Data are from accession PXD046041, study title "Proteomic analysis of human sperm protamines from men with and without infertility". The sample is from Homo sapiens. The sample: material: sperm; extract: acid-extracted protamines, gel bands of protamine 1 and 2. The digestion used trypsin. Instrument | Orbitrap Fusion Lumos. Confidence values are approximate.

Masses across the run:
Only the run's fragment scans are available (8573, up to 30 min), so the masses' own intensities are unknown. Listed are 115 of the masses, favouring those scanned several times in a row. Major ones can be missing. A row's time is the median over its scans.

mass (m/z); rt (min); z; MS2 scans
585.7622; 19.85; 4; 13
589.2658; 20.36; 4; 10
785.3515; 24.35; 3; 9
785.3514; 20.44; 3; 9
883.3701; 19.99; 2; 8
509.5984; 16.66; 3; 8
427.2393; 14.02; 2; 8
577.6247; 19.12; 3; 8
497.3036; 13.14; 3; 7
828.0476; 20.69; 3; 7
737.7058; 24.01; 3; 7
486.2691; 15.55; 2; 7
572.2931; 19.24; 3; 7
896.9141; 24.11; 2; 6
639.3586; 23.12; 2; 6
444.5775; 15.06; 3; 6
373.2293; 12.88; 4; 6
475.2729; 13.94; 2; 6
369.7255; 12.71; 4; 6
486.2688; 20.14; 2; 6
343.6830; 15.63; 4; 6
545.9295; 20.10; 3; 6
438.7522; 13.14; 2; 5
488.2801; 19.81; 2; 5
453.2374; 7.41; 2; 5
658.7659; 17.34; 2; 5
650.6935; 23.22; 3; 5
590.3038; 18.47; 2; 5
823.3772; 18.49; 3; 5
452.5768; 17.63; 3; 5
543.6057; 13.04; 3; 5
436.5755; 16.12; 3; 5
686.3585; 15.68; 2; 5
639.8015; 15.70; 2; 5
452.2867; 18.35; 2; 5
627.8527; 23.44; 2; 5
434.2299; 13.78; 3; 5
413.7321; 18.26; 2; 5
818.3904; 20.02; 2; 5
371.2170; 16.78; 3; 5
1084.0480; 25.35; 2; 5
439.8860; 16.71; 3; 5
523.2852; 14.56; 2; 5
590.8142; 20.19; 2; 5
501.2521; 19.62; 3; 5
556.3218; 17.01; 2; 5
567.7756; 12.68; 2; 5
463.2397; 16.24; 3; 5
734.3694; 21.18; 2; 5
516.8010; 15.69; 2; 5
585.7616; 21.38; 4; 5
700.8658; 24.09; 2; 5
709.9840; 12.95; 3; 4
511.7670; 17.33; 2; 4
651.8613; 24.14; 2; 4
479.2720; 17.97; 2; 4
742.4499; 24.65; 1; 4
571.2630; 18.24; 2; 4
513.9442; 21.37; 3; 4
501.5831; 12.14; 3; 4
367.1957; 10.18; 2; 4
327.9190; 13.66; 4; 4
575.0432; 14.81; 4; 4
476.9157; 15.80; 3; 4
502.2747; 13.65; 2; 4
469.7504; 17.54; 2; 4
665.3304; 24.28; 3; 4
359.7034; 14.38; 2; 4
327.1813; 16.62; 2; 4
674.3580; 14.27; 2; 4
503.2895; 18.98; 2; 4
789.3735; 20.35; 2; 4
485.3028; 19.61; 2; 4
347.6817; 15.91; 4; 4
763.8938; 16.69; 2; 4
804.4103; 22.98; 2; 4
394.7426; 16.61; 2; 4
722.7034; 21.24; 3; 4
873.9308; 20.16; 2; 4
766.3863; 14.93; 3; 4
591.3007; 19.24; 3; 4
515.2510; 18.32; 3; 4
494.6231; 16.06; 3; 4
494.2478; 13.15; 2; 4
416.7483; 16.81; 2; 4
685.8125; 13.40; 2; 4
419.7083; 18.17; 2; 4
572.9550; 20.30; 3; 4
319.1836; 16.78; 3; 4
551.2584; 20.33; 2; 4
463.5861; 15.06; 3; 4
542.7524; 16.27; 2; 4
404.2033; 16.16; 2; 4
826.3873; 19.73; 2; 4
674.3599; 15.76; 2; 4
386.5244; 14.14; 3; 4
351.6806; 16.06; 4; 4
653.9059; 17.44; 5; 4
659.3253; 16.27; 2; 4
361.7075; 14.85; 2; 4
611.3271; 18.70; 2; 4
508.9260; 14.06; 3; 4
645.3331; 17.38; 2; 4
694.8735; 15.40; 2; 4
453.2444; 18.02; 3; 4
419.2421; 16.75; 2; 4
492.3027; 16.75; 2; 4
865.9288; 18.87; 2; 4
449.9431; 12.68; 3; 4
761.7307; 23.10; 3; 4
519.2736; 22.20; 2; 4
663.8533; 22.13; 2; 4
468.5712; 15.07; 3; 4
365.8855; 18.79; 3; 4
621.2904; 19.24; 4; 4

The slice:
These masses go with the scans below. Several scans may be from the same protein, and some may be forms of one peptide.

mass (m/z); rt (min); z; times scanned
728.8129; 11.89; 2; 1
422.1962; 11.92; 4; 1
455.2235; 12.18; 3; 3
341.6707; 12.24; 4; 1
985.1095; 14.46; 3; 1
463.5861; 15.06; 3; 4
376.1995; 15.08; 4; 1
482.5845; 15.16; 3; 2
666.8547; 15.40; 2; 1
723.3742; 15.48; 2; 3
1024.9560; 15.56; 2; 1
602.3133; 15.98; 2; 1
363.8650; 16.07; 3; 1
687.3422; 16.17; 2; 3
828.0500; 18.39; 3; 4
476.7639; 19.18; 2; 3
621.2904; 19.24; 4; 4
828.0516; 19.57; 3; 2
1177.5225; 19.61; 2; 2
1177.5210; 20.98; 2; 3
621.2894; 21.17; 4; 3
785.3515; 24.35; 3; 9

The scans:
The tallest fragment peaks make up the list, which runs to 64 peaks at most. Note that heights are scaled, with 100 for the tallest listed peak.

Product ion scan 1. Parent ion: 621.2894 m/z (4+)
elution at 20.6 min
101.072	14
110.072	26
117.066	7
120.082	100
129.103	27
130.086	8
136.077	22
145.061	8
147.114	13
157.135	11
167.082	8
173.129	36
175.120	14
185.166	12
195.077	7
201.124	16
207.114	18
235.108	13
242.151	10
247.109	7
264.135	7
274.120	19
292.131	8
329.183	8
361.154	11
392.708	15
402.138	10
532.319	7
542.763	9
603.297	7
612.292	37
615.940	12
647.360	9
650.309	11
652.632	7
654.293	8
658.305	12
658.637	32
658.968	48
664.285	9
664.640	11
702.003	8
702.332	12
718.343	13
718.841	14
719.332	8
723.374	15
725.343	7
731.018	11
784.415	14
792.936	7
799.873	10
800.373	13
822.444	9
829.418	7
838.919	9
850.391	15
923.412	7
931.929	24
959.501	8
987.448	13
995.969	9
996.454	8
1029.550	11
Peak identities: 120.082: imm F | 173.129: internal-SI-CO | 129.103: y1-H2O | 110.072: imm H | 931.929: y15++ | 136.077: imm Y | 274.120: b3-H2O | 207.114: internal-SF-CO | 201.124: internal-SI | 850.391: y14++ | 392.708: y6++ | 718.841: y12++ isotope | 784.415: y6 | 101.072: imm Q | 718.343: y12++ | 235.108: internal-SF | 987.448: y16-NH3++ | 147.114: y1 | 800.373: y13++ isotope | 702.332: y17+++ isotope | 361.154: b4-H2O | 731.018: y18+++ | 242.151: internal-IQ | 799.873: y13++ | 995.969: y16++ | 542.763: y9++ | 702.003: y17+++ | 996.454: y8-NH3 | 329.183: internal-SIQ | 292.131: b3 | 145.061: b2 | 130.086: y1-NH3 | 923.412: y15-NH3++ | 532.319: y4 | 117.066: a2 | 264.135: a3
Putative peptide: GSFSIQYTYHVDANDHDQSR[Methyl]K [0.80]; alternatively GSFSIQYTYHVDANDHD[Methyl]QSRK [0.05]
The doubt is over which residue is modified.
Protein: Semenogelin-1 (SEMG1, P04279)

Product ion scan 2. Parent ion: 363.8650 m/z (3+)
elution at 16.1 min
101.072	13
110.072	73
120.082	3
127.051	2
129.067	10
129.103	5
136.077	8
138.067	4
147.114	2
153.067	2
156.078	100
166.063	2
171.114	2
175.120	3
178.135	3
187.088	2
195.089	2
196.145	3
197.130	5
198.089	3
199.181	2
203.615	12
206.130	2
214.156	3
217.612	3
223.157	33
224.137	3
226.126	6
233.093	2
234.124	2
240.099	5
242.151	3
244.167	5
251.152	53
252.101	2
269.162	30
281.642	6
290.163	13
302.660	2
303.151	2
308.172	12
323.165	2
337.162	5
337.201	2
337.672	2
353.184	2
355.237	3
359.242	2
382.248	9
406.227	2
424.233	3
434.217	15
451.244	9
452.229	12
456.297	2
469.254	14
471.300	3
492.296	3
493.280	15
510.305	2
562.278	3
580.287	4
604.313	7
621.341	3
Peak identities: 156.078: y1 | 110.072: imm H | 251.152: b2 | 223.157: a2 | 269.162: y2 | 493.280: y4-NH3 | 434.217: b5-H2O | 101.072: imm Q | 290.163: b3-H2O | 308.172: b3 | 452.229: b5 | 382.248: y3 | 281.642: b6-H2O++ | 138.067: y1-H2O | 580.287: b6 | 492.296: y4-H2O | 242.151: internal-QL | 217.612: b5-H2O++ | 214.156: internal-QL-CO | 621.341: y5-NH3 | 424.233: a5 | 562.278: b6-H2O | 355.237: internal-QLL | 171.114: internal-LG | 510.305: y4
Putative peptide: HLGGSQQLLH [0.99]
Protein: Semenogelin-1 (SEMG1, P04279)

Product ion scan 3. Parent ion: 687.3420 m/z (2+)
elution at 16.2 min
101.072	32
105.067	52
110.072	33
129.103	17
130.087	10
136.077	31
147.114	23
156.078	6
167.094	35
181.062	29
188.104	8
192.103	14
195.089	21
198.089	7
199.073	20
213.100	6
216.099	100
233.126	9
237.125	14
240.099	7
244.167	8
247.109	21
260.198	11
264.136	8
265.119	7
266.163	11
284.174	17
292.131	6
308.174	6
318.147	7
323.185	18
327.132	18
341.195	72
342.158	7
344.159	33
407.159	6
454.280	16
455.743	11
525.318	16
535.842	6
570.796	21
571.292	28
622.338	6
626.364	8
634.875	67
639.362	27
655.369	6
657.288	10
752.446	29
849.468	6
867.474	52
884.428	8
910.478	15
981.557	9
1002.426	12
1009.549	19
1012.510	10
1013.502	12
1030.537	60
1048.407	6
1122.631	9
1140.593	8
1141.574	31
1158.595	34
Peak identities: 216.099: b2 | 341.195: y2 | 1030.537: y8 | 867.474: y7 | 1158.595: y9 | 344.159: b3 | 110.072: imm H | 101.072: imm Q | 1141.574: y9-NH3 | 136.077: imm Y | 752.446: y6 | 571.292: y9-NH3++ | 639.362: y5 | 147.114: y1 | 570.796: y9-H2O++ | 199.073: b2-NH3 | 323.185: y2-H2O | 327.132: b3-NH3 | 129.103: y1-H2O | 454.280: y3 | 525.318: y4 | 1013.502: y8-NH3 | 130.087: y1-NH3 | 1140.593: y9-H2O | 264.136: internal-QY-CO | 188.104: a2 | 198.089: b2-H2O | 308.174: internal-LH[Carbamidomethyl] | 407.159: internal-QYD | 849.468: y7-H2O | 292.131: internal-QY | 622.338: y5-NH3
Putative peptide: SQQYDLNALH[Carbamidomethyl]K [0.75]
Protein: Semenogelin-1 (SEMG1, P04279) (or a close relative), if the peptide is right

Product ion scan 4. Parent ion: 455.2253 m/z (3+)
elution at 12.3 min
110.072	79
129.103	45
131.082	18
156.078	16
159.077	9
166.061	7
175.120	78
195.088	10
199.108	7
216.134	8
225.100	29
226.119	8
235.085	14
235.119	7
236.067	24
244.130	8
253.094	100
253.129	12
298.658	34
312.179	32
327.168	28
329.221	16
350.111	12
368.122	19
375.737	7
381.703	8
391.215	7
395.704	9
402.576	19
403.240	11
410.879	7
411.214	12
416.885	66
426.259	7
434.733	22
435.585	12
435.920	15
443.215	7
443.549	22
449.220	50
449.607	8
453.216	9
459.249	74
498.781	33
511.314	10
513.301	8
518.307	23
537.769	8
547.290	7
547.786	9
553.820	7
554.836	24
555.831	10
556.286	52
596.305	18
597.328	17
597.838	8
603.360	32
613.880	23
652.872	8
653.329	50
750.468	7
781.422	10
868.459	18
Peak identities: 253.094: b2 | 110.072: imm H | 175.120: y1 | 459.249: y3 | 416.885: y10+++ | 653.329: y5 | 449.220: precursor-H2O+++ | 298.658: y4++ | 498.781: y8++ | 312.179: y2 | 225.100: a2 | 327.168: y5++ | 434.733: y7++ | 368.122: b3 | 596.305: y4 | 868.459: y7 | 235.085: b2-H2O | 350.111: b3-H2O | 195.088: internal-GH | 781.422: y6 | 547.786: y9-NH3++ | 453.216: b8++ | 244.130: internal-DK | 216.134: internal-KS | 391.215: y6++ | 547.290: y9-H2O++
Putative peptide: DHDKSKGHFHR [0.99]
Protein: Semenogelin-1 (SEMG1, P04279)

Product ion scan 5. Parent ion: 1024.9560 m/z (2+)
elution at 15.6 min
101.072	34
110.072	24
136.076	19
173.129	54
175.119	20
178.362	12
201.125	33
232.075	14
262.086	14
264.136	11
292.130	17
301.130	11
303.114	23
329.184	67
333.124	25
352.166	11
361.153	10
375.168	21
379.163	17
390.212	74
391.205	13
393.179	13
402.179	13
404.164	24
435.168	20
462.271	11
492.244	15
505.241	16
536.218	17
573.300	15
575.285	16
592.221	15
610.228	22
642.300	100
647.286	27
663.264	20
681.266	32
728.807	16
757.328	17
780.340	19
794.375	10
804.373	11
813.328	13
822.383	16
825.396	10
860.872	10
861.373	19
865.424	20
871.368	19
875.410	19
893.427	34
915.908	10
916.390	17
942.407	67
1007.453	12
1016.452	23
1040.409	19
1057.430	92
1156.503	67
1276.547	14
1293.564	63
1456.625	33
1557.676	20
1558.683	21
Peak identities: 642.300: y5 | 1057.430: y9 | 390.212: y3 | 329.184: b3 | 1156.503: y10 | 942.407: y8 | 1293.564: y11 | 173.129: a2 | 101.072: imm Q | 893.427: b7 | 201.125: b2 | 1456.625: y12 | 647.286: y11++ | 110.072: imm H | 1016.452: precursor-NH3++ | 1558.683: y13 isotope | 375.168: internal-QYT-H2O | 865.424: a7 | 175.119: y1 | 1557.676: y13 | 875.410: b7-H2O | 861.373: y14++ isotope | 871.368: y7 | 136.076: imm Y | 1040.409: y9-NH3 | 292.130: internal-QY | 757.328: y6 | 916.390: y15-NH3++ | 575.285: b5-H2O | 505.241: y4 | 728.807: y12++ | 492.244: b4 | 1276.547: y11-NH3 | 402.179: internal-TYH | 393.179: internal-QYT | 264.136: internal-QY-CO | 352.166: internal-HVD | 301.130: internal-YH | 860.872: y14++ | 915.908: y15-H2O++
Putative peptide: SIQYTYHVDANDHDQSR [0.99]
Protein: Semenogelin-1 (SEMG1, P04279)

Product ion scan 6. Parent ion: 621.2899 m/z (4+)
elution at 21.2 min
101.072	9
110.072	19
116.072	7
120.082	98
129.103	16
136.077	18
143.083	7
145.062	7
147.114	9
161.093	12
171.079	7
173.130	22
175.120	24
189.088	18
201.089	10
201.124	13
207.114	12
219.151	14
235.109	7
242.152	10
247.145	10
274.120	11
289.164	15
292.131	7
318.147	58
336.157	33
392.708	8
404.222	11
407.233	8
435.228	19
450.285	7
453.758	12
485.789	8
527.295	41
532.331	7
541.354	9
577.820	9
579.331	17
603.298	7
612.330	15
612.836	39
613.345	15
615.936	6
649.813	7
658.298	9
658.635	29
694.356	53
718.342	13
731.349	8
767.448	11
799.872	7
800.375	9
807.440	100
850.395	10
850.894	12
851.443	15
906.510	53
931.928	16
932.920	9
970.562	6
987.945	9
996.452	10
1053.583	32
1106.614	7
Peak identities: no assignments
Putative peptide: unidentified

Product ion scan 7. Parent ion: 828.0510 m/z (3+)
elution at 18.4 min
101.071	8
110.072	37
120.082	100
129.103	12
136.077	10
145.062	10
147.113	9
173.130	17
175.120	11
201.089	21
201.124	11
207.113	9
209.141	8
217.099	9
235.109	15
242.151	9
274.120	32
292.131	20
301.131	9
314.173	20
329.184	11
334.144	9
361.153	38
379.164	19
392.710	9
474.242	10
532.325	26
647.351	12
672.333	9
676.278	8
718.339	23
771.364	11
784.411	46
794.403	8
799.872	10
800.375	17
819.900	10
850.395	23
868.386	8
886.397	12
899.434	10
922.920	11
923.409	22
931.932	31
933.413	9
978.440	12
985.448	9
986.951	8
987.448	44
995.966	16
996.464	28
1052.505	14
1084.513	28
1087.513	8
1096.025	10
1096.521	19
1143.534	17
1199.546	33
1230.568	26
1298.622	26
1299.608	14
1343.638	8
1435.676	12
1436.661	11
Peak identities: 120.082: imm F | 784.411: y6 | 987.448: y16-NH3++ | 361.153: b4-H2O | 110.072: imm H | 1199.546: y10 | 274.120: b3-H2O | 931.932: y15++ | 996.464: y8-NH3 | 1084.513: y9 | 1298.622: y11 | 532.325: y4 | 850.395: y14++ | 718.339: y12++ | 923.409: y15-NH3++ | 292.131: b3 | 379.164: b4 | 1096.521: y18++ isotope | 173.130: internal-SI-CO | 800.375: y13++ isotope | 995.966: y16++ | 235.109: internal-SF | 1052.505: y17++ | 647.351: y5 | 1435.676: y12 | 129.103: y1-H2O | 922.920: y15-H2O++ | 201.124: internal-SI | 329.184: internal-SIQ | 474.242: b5-H2O | 799.872: y13++ | 899.434: y7 | 1096.025: y18++ | 136.077: imm Y | 145.062: b2 | 147.113: y1 | 301.131: internal-YH | 207.113: internal-SF-CO | 392.710: y6++ | 242.151: internal-IQ | 217.099: internal-SF-H2O | 101.071: imm Q | 1087.513: y18-NH3++ | 986.951: y16-H2O++
Putative peptide: GSFSIQYTYHVDANDHDQSR[Methyl]K [0.85]
Protein: Semenogelin-1 (SEMG1, P04279)

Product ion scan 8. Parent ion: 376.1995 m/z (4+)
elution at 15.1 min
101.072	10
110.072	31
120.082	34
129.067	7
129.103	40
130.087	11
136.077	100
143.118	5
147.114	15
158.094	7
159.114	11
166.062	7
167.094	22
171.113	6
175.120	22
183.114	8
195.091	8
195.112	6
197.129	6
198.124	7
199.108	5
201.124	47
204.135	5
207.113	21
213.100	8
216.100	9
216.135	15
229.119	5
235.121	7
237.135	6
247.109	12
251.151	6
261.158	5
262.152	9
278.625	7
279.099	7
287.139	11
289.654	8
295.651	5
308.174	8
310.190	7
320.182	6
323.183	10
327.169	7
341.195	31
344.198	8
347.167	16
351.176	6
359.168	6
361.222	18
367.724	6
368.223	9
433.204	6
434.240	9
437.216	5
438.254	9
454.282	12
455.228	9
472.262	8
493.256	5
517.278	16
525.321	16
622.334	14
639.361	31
Peak identities: 136.077: imm Y | 129.103: y1-H2O | 110.072: imm H | 639.361: y5 | 341.195: y2 | 525.321: y4 | 147.114: y1 | 216.135: b2 | 622.334: y5-NH3 | 454.282: y3 | 130.087: y1-NH3 | 101.072: imm Q | 323.183: y2-H2O | 455.228: b4-NH3 | 434.240: y7++ | 344.198: b3 | 198.124: b2-H2O | 327.169: b3-NH3 | 320.182: y5++ | 199.108: b2-NH3 | 493.256: internal-NALH[Carbamidomethyl]
Putative peptide: KSQQYDLNALH[Carbamidomethyl]K [0.75]
Protein: Semenogelin-1 (SEMG1, P04279) (or a close relative), if the peptide is right

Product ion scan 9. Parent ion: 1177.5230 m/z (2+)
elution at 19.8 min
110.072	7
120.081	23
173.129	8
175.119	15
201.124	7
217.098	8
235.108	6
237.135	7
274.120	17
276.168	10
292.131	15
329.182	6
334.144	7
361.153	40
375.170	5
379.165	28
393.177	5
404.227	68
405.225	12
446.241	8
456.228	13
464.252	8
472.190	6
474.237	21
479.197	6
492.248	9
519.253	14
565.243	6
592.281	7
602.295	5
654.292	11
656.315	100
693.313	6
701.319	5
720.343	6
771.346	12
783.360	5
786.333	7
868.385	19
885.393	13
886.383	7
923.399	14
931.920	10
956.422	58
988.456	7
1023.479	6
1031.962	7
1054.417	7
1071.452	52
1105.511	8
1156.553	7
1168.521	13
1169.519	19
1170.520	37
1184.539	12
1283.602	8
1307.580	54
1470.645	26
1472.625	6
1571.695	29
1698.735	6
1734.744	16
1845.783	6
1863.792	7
Peak identities: 656.315: y5 | 404.227: y3 | 956.422: y8 | 1307.580: y11 | 1071.452: y9 | 361.153: b4-H2O | 1170.520: y10 | 1571.695: y13 | 379.165: b4 | 1470.645: y12 | 120.081: imm F | 474.237: b5-H2O | 274.120: b3-H2O | 1734.744: y14 | 292.131: b3 | 923.399: y15-NH3++ | 519.253: y4 | 1168.521: precursor-H2O++ | 885.393: y7 | 771.346: y6 | 1184.539: b10 | 654.292: y11++ | 931.920: y15++ | 276.168: y2 | 492.248: b5 | 464.252: a5 | 1283.602: b11 | 173.129: internal-SI-CO | 217.098: internal-SF-H2O | 1105.511: y18++ | 110.072: imm H | 1054.417: y9-NH3 | 988.456: y16++ | 1156.553: a10 | 1031.962: y17++ | 237.135: internal-HV | 201.124: internal-SI | 329.182: internal-SIQ | 1845.783: y15-NH3 | 235.108: internal-SF | 1698.735: b15 | 565.243: internal-YTYH | 393.177: internal-QYT | 602.295: b6-H2O | 783.360: b7 | 375.170: internal-QYT-H2O
Putative peptide: GSFSIQYTYHVDANDHDQSR[Methyl] [0.50]; alternatively GSFSIQYTYHVDANDHD[Methyl]QSR [0.15]
The doubt is over which residue is modified.
Protein: Semenogelin-1 (SEMG1, P04279), if the peptide is right

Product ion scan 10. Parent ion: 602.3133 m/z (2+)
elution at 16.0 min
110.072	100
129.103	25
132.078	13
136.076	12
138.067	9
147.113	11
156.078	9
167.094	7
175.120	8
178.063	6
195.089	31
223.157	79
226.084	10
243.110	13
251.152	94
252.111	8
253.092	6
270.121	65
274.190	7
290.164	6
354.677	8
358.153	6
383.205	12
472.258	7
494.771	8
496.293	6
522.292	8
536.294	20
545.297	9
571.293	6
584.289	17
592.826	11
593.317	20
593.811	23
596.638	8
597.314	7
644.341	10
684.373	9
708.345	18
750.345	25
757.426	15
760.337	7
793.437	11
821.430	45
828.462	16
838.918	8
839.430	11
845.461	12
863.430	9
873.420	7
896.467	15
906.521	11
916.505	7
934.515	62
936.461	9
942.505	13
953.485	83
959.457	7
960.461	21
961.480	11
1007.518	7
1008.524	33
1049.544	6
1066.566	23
Compared with scan 2, the neutral mass is about 114.04 Da heavier. Recurring here: scan 2's b2. Moved by the same mass: that scan's y1 to 270.121 (y2 here), y2 to 383.205 (y3 here), y3 to 496.293 (y4 here).
Peak identities: 110.072: imm H | 251.152: b2 | 953.485: y9 | 223.157: a2 | 270.121: y2 | 934.515: b9 | 821.430: b8 | 1066.566: y10 | 536.294: b10++ | 593.317: precursor-H2O++ | 708.345: b7 | 896.467: y8 | 383.205: y3 | 906.521: a9 | 793.437: a8 | 936.461: y9-NH3 | 252.111: y2-H2O | 354.677: b7++ | 916.505: b9-H2O | 253.092: y2-NH3 | 1049.544: y10-NH3 | 290.164: b3-H2O | 496.293: y4
Putative peptide: HLGGSQQLLHN [0.99]
Protein: Semenogelin-1 (SEMG1, P04279)

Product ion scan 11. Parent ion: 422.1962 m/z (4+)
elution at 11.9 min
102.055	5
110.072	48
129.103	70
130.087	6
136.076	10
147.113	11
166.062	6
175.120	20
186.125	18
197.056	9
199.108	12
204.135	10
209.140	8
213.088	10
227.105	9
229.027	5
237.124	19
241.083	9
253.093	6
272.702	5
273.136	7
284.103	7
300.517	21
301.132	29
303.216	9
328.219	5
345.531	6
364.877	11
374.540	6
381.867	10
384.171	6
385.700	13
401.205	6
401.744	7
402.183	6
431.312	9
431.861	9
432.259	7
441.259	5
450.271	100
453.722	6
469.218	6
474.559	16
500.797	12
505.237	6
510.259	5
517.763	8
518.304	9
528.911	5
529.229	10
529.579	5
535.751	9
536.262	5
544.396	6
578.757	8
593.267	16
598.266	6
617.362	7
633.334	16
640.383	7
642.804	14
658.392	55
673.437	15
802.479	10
Peak identities: 129.103: y1-H2O | 110.072: imm H | 237.124: a2 | 633.334: y5 | 593.267: y10++ | 474.559: y12+++ | 642.804: y11++ | 385.700: y6++ | 147.113: y1 | 136.076: imm Y | 518.304: y4 | 303.216: y2 | 535.751: y9++ | 598.266: b5-H2O | 130.087: y1-NH3 | 402.183: b3 | 384.171: b3-H2O | 528.911: y13+++
Putative peptide: TYHVDANDHDQSRK [0.99]
Protein: Semenogelin-1 (SEMG1, P04279)

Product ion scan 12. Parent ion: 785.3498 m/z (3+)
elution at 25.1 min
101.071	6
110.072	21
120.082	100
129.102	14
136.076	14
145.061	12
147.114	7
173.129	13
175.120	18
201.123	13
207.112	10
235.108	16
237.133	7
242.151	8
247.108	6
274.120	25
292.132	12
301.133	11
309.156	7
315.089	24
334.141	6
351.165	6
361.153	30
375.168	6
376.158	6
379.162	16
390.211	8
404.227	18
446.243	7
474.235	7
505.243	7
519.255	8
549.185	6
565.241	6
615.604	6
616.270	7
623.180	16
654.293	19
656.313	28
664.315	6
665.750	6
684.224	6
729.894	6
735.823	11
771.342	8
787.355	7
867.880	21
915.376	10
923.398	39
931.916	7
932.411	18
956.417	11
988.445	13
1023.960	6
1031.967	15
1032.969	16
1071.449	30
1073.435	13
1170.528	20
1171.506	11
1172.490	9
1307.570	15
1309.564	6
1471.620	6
Peak identities: no assignments
Putative peptide: unknown

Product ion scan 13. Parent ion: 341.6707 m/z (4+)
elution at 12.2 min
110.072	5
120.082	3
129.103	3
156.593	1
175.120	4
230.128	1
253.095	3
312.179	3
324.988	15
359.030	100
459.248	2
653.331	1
The same neutral mass as scan 4, in a different charge state and at about the same time. Shared peaks include that scan's b2, y1, y2, y3 and y5.
Peak identities: 110.072: imm H | 175.120: y1 | 253.095: b2 | 120.082: imm F | 312.179: y2 | 459.248: y3 | 653.331: y5 | 156.593: y2++ | 230.128: y3++
Putative peptide: DHDKSKGHFHR [0.99]
Protein: Semenogelin-1 (SEMG1, P04279)

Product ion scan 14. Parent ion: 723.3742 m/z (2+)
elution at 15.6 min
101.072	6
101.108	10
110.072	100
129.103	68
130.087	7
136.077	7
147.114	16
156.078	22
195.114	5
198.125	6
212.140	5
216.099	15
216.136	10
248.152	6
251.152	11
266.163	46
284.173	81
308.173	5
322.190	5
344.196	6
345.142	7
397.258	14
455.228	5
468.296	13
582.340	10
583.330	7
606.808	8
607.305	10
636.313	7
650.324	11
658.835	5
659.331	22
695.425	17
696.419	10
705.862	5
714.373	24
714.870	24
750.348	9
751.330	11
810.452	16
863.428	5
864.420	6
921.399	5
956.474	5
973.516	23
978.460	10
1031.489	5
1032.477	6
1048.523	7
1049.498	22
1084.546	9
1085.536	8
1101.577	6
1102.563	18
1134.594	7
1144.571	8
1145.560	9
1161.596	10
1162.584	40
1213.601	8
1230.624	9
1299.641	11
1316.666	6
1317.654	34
Peak identities: 110.072: imm H | 284.173: y2 | 129.103: y1-H2O | 266.163: y2-H2O | 1162.584: b10 | 1317.654: y11 | 714.870: precursor-NH3++ | 714.373: precursor-H2O++ | 973.516: y8 | 659.331: y11++ | 1049.498: b9 | 1102.563: y9 | 695.425: y6 | 810.452: y7 | 147.114: y1 | 216.099: internal-SQ | 397.258: y3 | 468.296: y4 | 751.330: b6 | 650.324: b11++ | 251.152: internal-LH | 1299.641: b11 | 978.460: b8 | 101.108: a1 | 582.340: y5 | 216.136: b2 | 607.305: y10-NH3++ | 1230.624: y10 | 1084.546: y9-H2O | 1145.560: b10-NH3 | 606.808: y10-H2O++ | 1085.536: y9-NH3 | 1144.571: b10-H2O | 1213.601: y10-NH3 | 130.087: y1-NH3 | 345.142: internal-SQQ[Deamidated] | 1134.594: a10 | 136.077: imm Y | 864.420: b7 | 344.196: b3 | 1032.477: b9-NH3 | 198.125: b2-H2O | 101.072: imm Q | 1031.489: b9-H2O | 455.228: b4-H2O | 322.190: internal-ALH
Putative peptide: KSQQ[Deamidated]YDLNALHK [0.98]
Protein: Semenogelin-1 (SEMG1, P04279) (or a close relative)

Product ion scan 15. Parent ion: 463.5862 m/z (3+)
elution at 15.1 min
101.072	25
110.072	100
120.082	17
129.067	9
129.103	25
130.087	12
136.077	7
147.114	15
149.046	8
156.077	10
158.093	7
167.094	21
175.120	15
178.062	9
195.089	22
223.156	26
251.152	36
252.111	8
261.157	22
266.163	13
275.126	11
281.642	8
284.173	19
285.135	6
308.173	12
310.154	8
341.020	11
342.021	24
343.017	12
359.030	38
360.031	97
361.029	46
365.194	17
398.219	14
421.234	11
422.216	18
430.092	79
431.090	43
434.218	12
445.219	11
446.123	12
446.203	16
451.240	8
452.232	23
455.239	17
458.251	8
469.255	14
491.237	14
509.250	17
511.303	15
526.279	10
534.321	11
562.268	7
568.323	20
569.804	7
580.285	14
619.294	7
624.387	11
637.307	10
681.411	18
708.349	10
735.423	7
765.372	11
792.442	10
Against scan 10, the neutral mass is about 185.12 Da heavier. Recurring here: scan 10's b2 and b7. Moved by the same mass: scan 10's y2 to 455.239 (y3 here), y3 to 568.323 (y4 here), y4 to 681.411 (y5 here).
Peak identities: 110.072: imm H | 251.152: b2 | 223.156: a2 | 129.103: y1-H2O | 101.072: imm Q | 452.232: b5 | 261.157: y2 | 568.323: y4 | 422.216: internal-LH[Carbamidomethyl]N | 681.411: y5 | 455.239: y3 | 365.194: b4 | 147.114: y1 | 580.285: b6 | 434.218: b5-H2O | 308.173: b3 | 130.087: y1-NH3 | 792.442: y6-NH3 | 708.349: b7 | 281.642: b6-H2O++ | 569.804: y10++
Putative peptide: HLGGSQQLLH[Carbamidomethyl]NK [0.55]; alternatively H[Carbamidomethyl]LGGSQQLLHNK [0.10]
The doubt is over which residue is modified.
Protein: Semenogelin-1 (SEMG1, P04279), if the peptide is right

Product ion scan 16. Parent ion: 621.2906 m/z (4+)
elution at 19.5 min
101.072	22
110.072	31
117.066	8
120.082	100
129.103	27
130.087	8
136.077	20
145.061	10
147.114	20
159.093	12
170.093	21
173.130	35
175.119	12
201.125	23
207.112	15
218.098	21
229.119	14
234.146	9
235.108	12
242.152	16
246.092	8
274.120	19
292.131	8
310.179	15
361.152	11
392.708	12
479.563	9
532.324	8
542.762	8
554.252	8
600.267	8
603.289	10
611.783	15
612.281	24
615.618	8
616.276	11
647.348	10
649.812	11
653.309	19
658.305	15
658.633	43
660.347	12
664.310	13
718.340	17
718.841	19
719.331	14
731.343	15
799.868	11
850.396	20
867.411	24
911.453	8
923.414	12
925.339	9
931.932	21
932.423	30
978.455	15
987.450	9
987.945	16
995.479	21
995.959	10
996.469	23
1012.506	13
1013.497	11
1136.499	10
Same neutral mass as scan 7, at another charge. Shared peaks include that scan's y4, y5, y6++, y12++, y13++, y14++, y15++ and y16++.
Peak identities: 120.082: imm F | 173.130: internal-SI-CO | 110.072: imm H | 129.103: y1-H2O | 996.469: y8-NH3 | 201.125: internal-SI | 101.072: imm Q | 931.932: y15++ | 995.479: y8-H2O | 850.396: y14++ | 147.114: y1 | 136.077: imm Y | 274.120: b3-H2O | 718.841: y12++ isotope | 718.340: y12++ | 242.152: internal-IQ | 987.945: y16-NH3++ isotope | 207.112: internal-SF-CO | 664.310: y16+++ | 235.108: internal-SF | 392.708: y6++ | 923.414: y15-NH3++ | 361.152: b4-H2O | 799.868: y13++ | 649.812: y11++ | 995.959: y16++ | 647.348: y5 | 603.289: b6-NH3 | 145.061: b2 | 987.450: y16-NH3++ | 532.324: y4 | 117.066: a2 | 542.762: y9++ | 292.131: b3 | 600.267: y10++ | 130.087: y1-NH3
Putative peptide: GSFSIQYTYHVDANDHDQSR[Methyl]K [0.80]
Protein: Semenogelin-1 (SEMG1, P04279), if the peptide is right

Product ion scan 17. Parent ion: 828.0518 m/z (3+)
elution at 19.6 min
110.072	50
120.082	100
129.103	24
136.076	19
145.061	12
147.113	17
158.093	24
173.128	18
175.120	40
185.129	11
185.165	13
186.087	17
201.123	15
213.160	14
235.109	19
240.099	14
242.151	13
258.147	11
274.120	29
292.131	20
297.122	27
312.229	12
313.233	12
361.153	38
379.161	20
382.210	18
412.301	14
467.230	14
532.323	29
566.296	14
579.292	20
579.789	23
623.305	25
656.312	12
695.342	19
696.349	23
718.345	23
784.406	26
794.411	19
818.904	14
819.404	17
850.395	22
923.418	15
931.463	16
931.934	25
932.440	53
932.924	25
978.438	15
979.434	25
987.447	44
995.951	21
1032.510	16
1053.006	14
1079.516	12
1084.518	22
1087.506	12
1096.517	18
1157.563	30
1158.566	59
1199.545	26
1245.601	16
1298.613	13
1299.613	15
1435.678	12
Same precursor as scan 7. The peaks in common include that scan's y9, y10, y11, y12, y12++, y14++, y15++ and y16++.
Peak identities: 120.082: imm F | 932.440: y15++ isotope | 110.072: imm H | 987.447: y16-NH3++ | 361.153: b4-H2O | 532.323: y4 | 274.120: b3-H2O | 784.406: y6 | 1199.545: y10 | 931.934: y15++ | 129.103: y1-H2O | 158.093: internal-AN-CO | 718.345: y12++ | 1084.518: y9 | 850.395: y14++ | 995.951: y16++ | 379.161: b4 | 292.131: b3 | 235.109: internal-SF | 136.076: imm Y | 173.128: internal-SI-CO | 147.113: y1 | 186.087: internal-AN | 1299.613: y11 isotope | 201.123: internal-SI | 923.418: y15-NH3++ | 1298.613: y11 | 242.151: internal-IQ | 1087.506: y18-NH3++ | 1435.678: y12 | 145.061: b2 | 258.147: y4-NH3++
Putative peptide: GSFSIQYTYHVDANDHDQSR[Methyl]K [0.85]
Protein: Semenogelin-1 (SEMG1, P04279)

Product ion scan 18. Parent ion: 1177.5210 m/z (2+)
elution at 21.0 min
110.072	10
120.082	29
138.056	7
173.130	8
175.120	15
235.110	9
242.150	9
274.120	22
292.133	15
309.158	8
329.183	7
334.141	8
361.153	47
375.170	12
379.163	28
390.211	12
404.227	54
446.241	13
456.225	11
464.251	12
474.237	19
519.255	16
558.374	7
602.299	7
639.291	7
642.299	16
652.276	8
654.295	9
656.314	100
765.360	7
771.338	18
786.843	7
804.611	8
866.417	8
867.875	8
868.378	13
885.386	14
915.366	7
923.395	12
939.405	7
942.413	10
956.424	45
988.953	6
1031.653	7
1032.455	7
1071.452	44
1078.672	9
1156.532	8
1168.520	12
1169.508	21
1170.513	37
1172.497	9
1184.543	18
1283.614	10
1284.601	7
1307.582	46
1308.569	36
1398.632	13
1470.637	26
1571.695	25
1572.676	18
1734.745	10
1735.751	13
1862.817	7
Peak identities: no assignments
Putative peptide: not identified

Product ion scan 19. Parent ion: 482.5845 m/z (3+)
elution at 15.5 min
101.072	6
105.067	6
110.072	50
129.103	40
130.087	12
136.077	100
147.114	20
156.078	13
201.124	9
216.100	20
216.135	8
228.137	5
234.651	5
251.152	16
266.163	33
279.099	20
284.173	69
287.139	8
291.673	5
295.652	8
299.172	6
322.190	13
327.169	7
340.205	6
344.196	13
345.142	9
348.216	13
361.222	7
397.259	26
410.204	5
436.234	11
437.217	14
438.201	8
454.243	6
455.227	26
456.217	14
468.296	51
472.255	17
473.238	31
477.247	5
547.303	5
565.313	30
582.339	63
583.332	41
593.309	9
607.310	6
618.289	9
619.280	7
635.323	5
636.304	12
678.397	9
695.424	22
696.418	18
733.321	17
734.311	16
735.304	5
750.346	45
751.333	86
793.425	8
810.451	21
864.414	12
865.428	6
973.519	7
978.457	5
Same neutral mass as scan 14, in a different charge state and at about the same time. Recurring here: that scan's y1, y2, y3, y4, y5, y6, y7 and y8.
Peak identities: 136.077: imm Y | 751.333: b6 | 284.173: y2 | 582.339: y5 | 468.296: y4 | 110.072: imm H | 129.103: y1-H2O | 266.163: y2-H2O | 473.238: b4 | 565.313: y5-NH3 | 455.227: b4-H2O | 397.259: y3 | 695.424: y6 | 810.451: y7 | 147.114: y1 | 216.100: internal-SQ | 279.099: internal-YD | 733.321: b6-H2O | 251.152: internal-LH | 456.217: b4-NH3 | 344.196: b3 | 322.190: internal-ALH | 348.216: y6++ | 130.087: y1-NH3 | 636.304: b5 | 864.414: b7 | 436.234: internal-NALH | 345.142: internal-SQQ[Deamidated] | 678.397: y6-NH3 | 618.289: b5-H2O | 216.135: b2 | 793.425: y7-NH3 | 973.519: y8 | 327.169: b3-NH3 | 619.280: b5-NH3 | 101.072: imm Q | 299.172: internal-LNA | 228.137: internal-LN | 978.457: b8 | 291.673: y5++ | 234.651: y4++
Putative peptide: KSQQ[Deamidated]YDLNALHK [0.80]; alternatively KSQ[Deamidated]QYDLNALHK [0.15]
The doubt is over which residue is modified.
Protein: Semenogelin-1 (SEMG1, P04279) (or a close relative)

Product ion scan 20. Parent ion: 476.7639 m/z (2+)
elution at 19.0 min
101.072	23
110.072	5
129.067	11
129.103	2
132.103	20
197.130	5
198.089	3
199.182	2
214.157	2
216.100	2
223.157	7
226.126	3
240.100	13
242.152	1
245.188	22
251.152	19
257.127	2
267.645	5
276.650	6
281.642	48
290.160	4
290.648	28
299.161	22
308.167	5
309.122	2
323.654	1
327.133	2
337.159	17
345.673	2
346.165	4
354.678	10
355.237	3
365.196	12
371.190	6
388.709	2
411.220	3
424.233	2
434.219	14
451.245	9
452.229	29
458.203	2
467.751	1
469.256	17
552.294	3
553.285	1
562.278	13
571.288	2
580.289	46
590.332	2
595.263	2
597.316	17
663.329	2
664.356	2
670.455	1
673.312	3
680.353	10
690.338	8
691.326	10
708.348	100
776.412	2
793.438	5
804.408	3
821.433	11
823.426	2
Relative to scan 2, the neutral mass is about 137.06 Da lighter. Recurring here: that scan's b2, b5 and b6. Moved by the same mass: that scan's y2 to 132.103 (y1 here), y3 to 245.188 (y2 here).
Peak identities: 708.348: b7 | 281.642: b6-H2O++ | 580.289: b6 | 452.229: b5 | 290.648: b6++ | 101.072: imm Q | 245.188: y2 | 132.103: y1 | 251.152: b2 | 434.219: b5-H2O | 562.278: b6-H2O | 365.196: b4 | 821.433: b8 | 680.353: a7 | 354.678: b7++ | 691.326: b7-NH3 | 690.338: b7-H2O | 223.157: a2 | 110.072: imm H | 793.438: a8 | 346.165: b7-NH3++ | 290.160: b3-H2O | 804.408: b8-NH3 | 552.294: a6 | 355.237: y3-H2O | 198.089: internal-SQ-H2O | 411.220: b8++ | 214.157: internal-QL-CO | 257.127: internal-QQ | 345.673: b7-H2O++ | 216.100: internal-SQ | 424.233: a5 | 242.152: internal-QL
Putative peptide: HLGGSQQLL [0.99]
Protein: Semenogelin-1 (SEMG1, P04279) (or a close relative)

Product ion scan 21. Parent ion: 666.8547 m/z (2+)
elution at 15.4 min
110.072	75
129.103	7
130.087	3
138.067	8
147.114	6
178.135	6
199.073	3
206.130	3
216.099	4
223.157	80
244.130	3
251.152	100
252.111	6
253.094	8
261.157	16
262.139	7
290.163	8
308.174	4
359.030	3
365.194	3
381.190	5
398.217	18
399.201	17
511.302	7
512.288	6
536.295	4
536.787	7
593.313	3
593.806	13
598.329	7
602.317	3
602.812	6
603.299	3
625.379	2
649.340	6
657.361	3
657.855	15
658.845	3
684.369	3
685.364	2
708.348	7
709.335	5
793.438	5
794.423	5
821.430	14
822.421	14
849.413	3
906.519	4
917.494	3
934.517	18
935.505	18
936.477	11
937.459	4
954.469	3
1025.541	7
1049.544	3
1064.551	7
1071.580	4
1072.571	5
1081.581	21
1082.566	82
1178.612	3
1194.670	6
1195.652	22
Compared with scan 10, this peptide measures about 129.08 Da heavier. The peaks in common include that scan's b2, b7, b8, b9 and b10++. Moved by the same mass: scan 10's y2 to 399.201 (y3 here), y3 to 512.288 (y4 here), y8 to 1025.541 (y9 here), y9 to 1082.566 (y10 here), y10 to 1195.652 (y11 here).
Peak identities: 251.152: b2 | 1082.566: y10 | 223.157: a2 | 110.072: imm H | 1195.652: y11 | 934.517: b9 | 399.201: y3 | 657.855: precursor-H2O++ | 821.430: b8 | 593.806: b11++ | 290.163: b3-H2O | 253.094: internal-HN[Deamidated] | 1025.541: y9 | 1064.551: y10-H2O | 129.103: y1-H2O | 598.329: y11++ | 262.139: y2 | 708.348: b7 | 512.288: y4 | 147.114: y1 | 381.190: y3-H2O | 793.438: a8 | 536.295: b10++ | 216.099: internal-SQ | 1071.580: b10 | 308.174: b3 | 906.519: a9 | 244.130: y2-H2O | 917.494: b9-NH3 | 365.194: b4 | 130.087: y1-NH3
Putative peptide: HLGGSQQLLHN[Deamidated]K [0.60]; alternatively HLGGSQQ[Deamidated]LLHNK [0.15]; alternatively HLGGSQ[Deamidated]QLLHNK [0.15]
The doubt is over which residue is modified.
Protein: Semenogelin-1 (SEMG1, P04279)

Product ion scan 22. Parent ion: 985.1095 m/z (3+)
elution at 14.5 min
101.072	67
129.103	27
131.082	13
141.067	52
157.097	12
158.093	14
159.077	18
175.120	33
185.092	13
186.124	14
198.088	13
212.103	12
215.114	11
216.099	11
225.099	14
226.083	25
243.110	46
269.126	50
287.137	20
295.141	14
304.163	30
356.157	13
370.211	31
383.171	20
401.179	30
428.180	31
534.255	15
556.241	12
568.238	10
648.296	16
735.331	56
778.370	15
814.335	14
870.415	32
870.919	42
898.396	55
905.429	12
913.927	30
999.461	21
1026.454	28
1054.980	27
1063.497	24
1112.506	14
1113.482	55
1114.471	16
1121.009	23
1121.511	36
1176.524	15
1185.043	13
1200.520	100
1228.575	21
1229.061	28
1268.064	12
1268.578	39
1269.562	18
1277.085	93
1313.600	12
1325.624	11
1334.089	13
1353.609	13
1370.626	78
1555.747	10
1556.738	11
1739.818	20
Peak identities: 1200.520: y10 | 1277.085: y24++ | 1370.626: y12 | 101.072: imm Q | 735.331: y6 | 1113.482: y9 | 898.396: y7 | 141.067: b2-H2O | 269.126: b3-H2O | 243.110: internal-QN | 870.919: y16++ isotope | 1268.578: y24-NH3++ | 1121.511: y21++ isotope | 175.120: y1 | 870.415: y16++ | 428.180: internal-PSQD | 370.211: internal-PSGK | 401.179: b4 | 304.163: y2 | 913.927: y17++ | 1026.454: y8 | 1054.980: y20-NH3++ | 1063.497: y20++ | 1121.009: y21++ | 1228.575: y23++ | 999.461: y19++ | 1739.818: y16 | 287.137: b3 | 383.171: b4-H2O | 159.077: b2 | 648.296: y5 | 534.255: y4 | 1176.524: y22-NH3++ | 778.370: y14++ | 186.124: internal-GK | 1112.506: y21-NH3++ | 158.093: y1-NH3 | 356.157: internal-GNSP | 1353.609: y12-NH3 | 131.082: a2 | 185.092: internal-PS | 1185.043: y22++ | 198.088: internal-SQ-H2O | 1334.089: y25++ | 556.241: internal-PSQDQ | 212.103: internal-NP | 157.097: internal-PS-CO | 1268.064: y24-H2O++ | 905.429: y17-NH3++ | 1313.600: y11 | 215.114: internal-QN-CO | 216.099: internal-SQ | 1556.738: y14 isotope | 568.238: b6-NH3 | 1555.747: y14
Putative peptide: GTQNPSQDQGNSPSGKGISSQYSNTEER [0.99]
Protein: Semenogelin-1 (SEMG1, P04279)

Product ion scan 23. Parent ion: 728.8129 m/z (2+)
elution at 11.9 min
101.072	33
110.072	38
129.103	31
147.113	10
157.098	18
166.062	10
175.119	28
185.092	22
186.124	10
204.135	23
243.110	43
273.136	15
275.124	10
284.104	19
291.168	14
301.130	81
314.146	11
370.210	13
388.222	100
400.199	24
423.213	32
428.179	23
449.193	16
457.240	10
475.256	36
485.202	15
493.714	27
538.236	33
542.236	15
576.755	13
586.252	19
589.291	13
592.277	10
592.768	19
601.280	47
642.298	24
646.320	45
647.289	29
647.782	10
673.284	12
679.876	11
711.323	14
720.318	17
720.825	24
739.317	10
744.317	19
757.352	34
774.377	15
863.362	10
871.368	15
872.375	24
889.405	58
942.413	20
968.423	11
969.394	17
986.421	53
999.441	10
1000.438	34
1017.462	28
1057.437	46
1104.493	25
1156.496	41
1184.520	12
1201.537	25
Relative to scan 5, this peptide measures about 592.29 Da lighter. The peaks in common include scan 5's y1, y5, y7, y8, y9, y10 and y11++.
Peak identities: 301.130: b2 | 1057.437: y9 | 1156.496: y10 | 110.072: imm H | 101.072: imm Q | 647.289: y11++ | 175.119: y1 | 400.199: b3 | 642.298: y5 | 942.413: y8 | 871.368: y7 | 273.136: a2 | 739.317: y6-H2O
Putative peptide: YHVDANDHDQSR [0.99]
Protein: Semenogelin-1 (SEMG1, P04279)

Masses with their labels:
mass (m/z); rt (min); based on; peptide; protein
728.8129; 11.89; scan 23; YHVDANDHDQSR; SEMG1
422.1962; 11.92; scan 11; TYHVDANDHDQSRK; SEMG1
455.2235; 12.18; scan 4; DHDKSKGHFHR; SEMG1
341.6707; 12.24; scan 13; DHDKSKGHFHR; SEMG1
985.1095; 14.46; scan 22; GTQNPSQDQGNSPSGKGISSQYSNTEER; SEMG1
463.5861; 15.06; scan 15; HLGGSQQLLH[Carbamidomethyl]NK (uncertain); SEMG1, if the peptide is right
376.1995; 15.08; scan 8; KSQQYDLNALH[Carbamidomethyl]K (uncertain); SEMG1 (or a close relative), if the peptide is right
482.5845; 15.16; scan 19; KSQQ[Deamidated]YDLNALHK (site uncertain); SEMG1 (or a close relative)
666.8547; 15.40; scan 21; HLGGSQQLLHN[Deamidated]K (site uncertain); SEMG1
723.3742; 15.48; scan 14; KSQQ[Deamidated]YDLNALHK; SEMG1 (or a close relative)
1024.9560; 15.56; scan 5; SIQYTYHVDANDHDQSR; SEMG1
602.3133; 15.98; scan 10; HLGGSQQLLHN; SEMG1
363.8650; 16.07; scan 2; HLGGSQQLLH; SEMG1
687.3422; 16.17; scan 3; SQQYDLNALH[Carbamidomethyl]K (uncertain); SEMG1 (or a close relative), if the peptide is right
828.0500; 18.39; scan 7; GSFSIQYTYHVDANDHDQSR[Methyl]K; SEMG1
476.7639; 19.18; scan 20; HLGGSQQLL; SEMG1 (or a close relative)
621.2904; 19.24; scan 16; GSFSIQYTYHVDANDHDQSR[Methyl]K (uncertain); SEMG1, if the peptide is right
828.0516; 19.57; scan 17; GSFSIQYTYHVDANDHDQSR[Methyl]K; SEMG1
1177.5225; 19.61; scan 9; GSFSIQYTYHVDANDHDQSR[Methyl] (only a guess); SEMG1, if the peptide is right
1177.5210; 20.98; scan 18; unassigned; -
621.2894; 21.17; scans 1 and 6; GSFSIQYTYHVDANDHDQSR[Methyl]K (site uncertain); SEMG1
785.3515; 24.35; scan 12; unassigned; -

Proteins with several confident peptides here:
- Scans 1, 2, 4, 5, 7, 10, 11, 13, 14, 17, 19, 20, 21, 22 and 23: 11 peptides of Semenogelin-1 (SEMG1, P04279). These scans cover residues 61-92, 99-110, 115-125 and 138-165 of its 462 residues. 2 of the peptides could also come from a close relative. Scans 3, 8, 9, 15 and 16 may belong here too.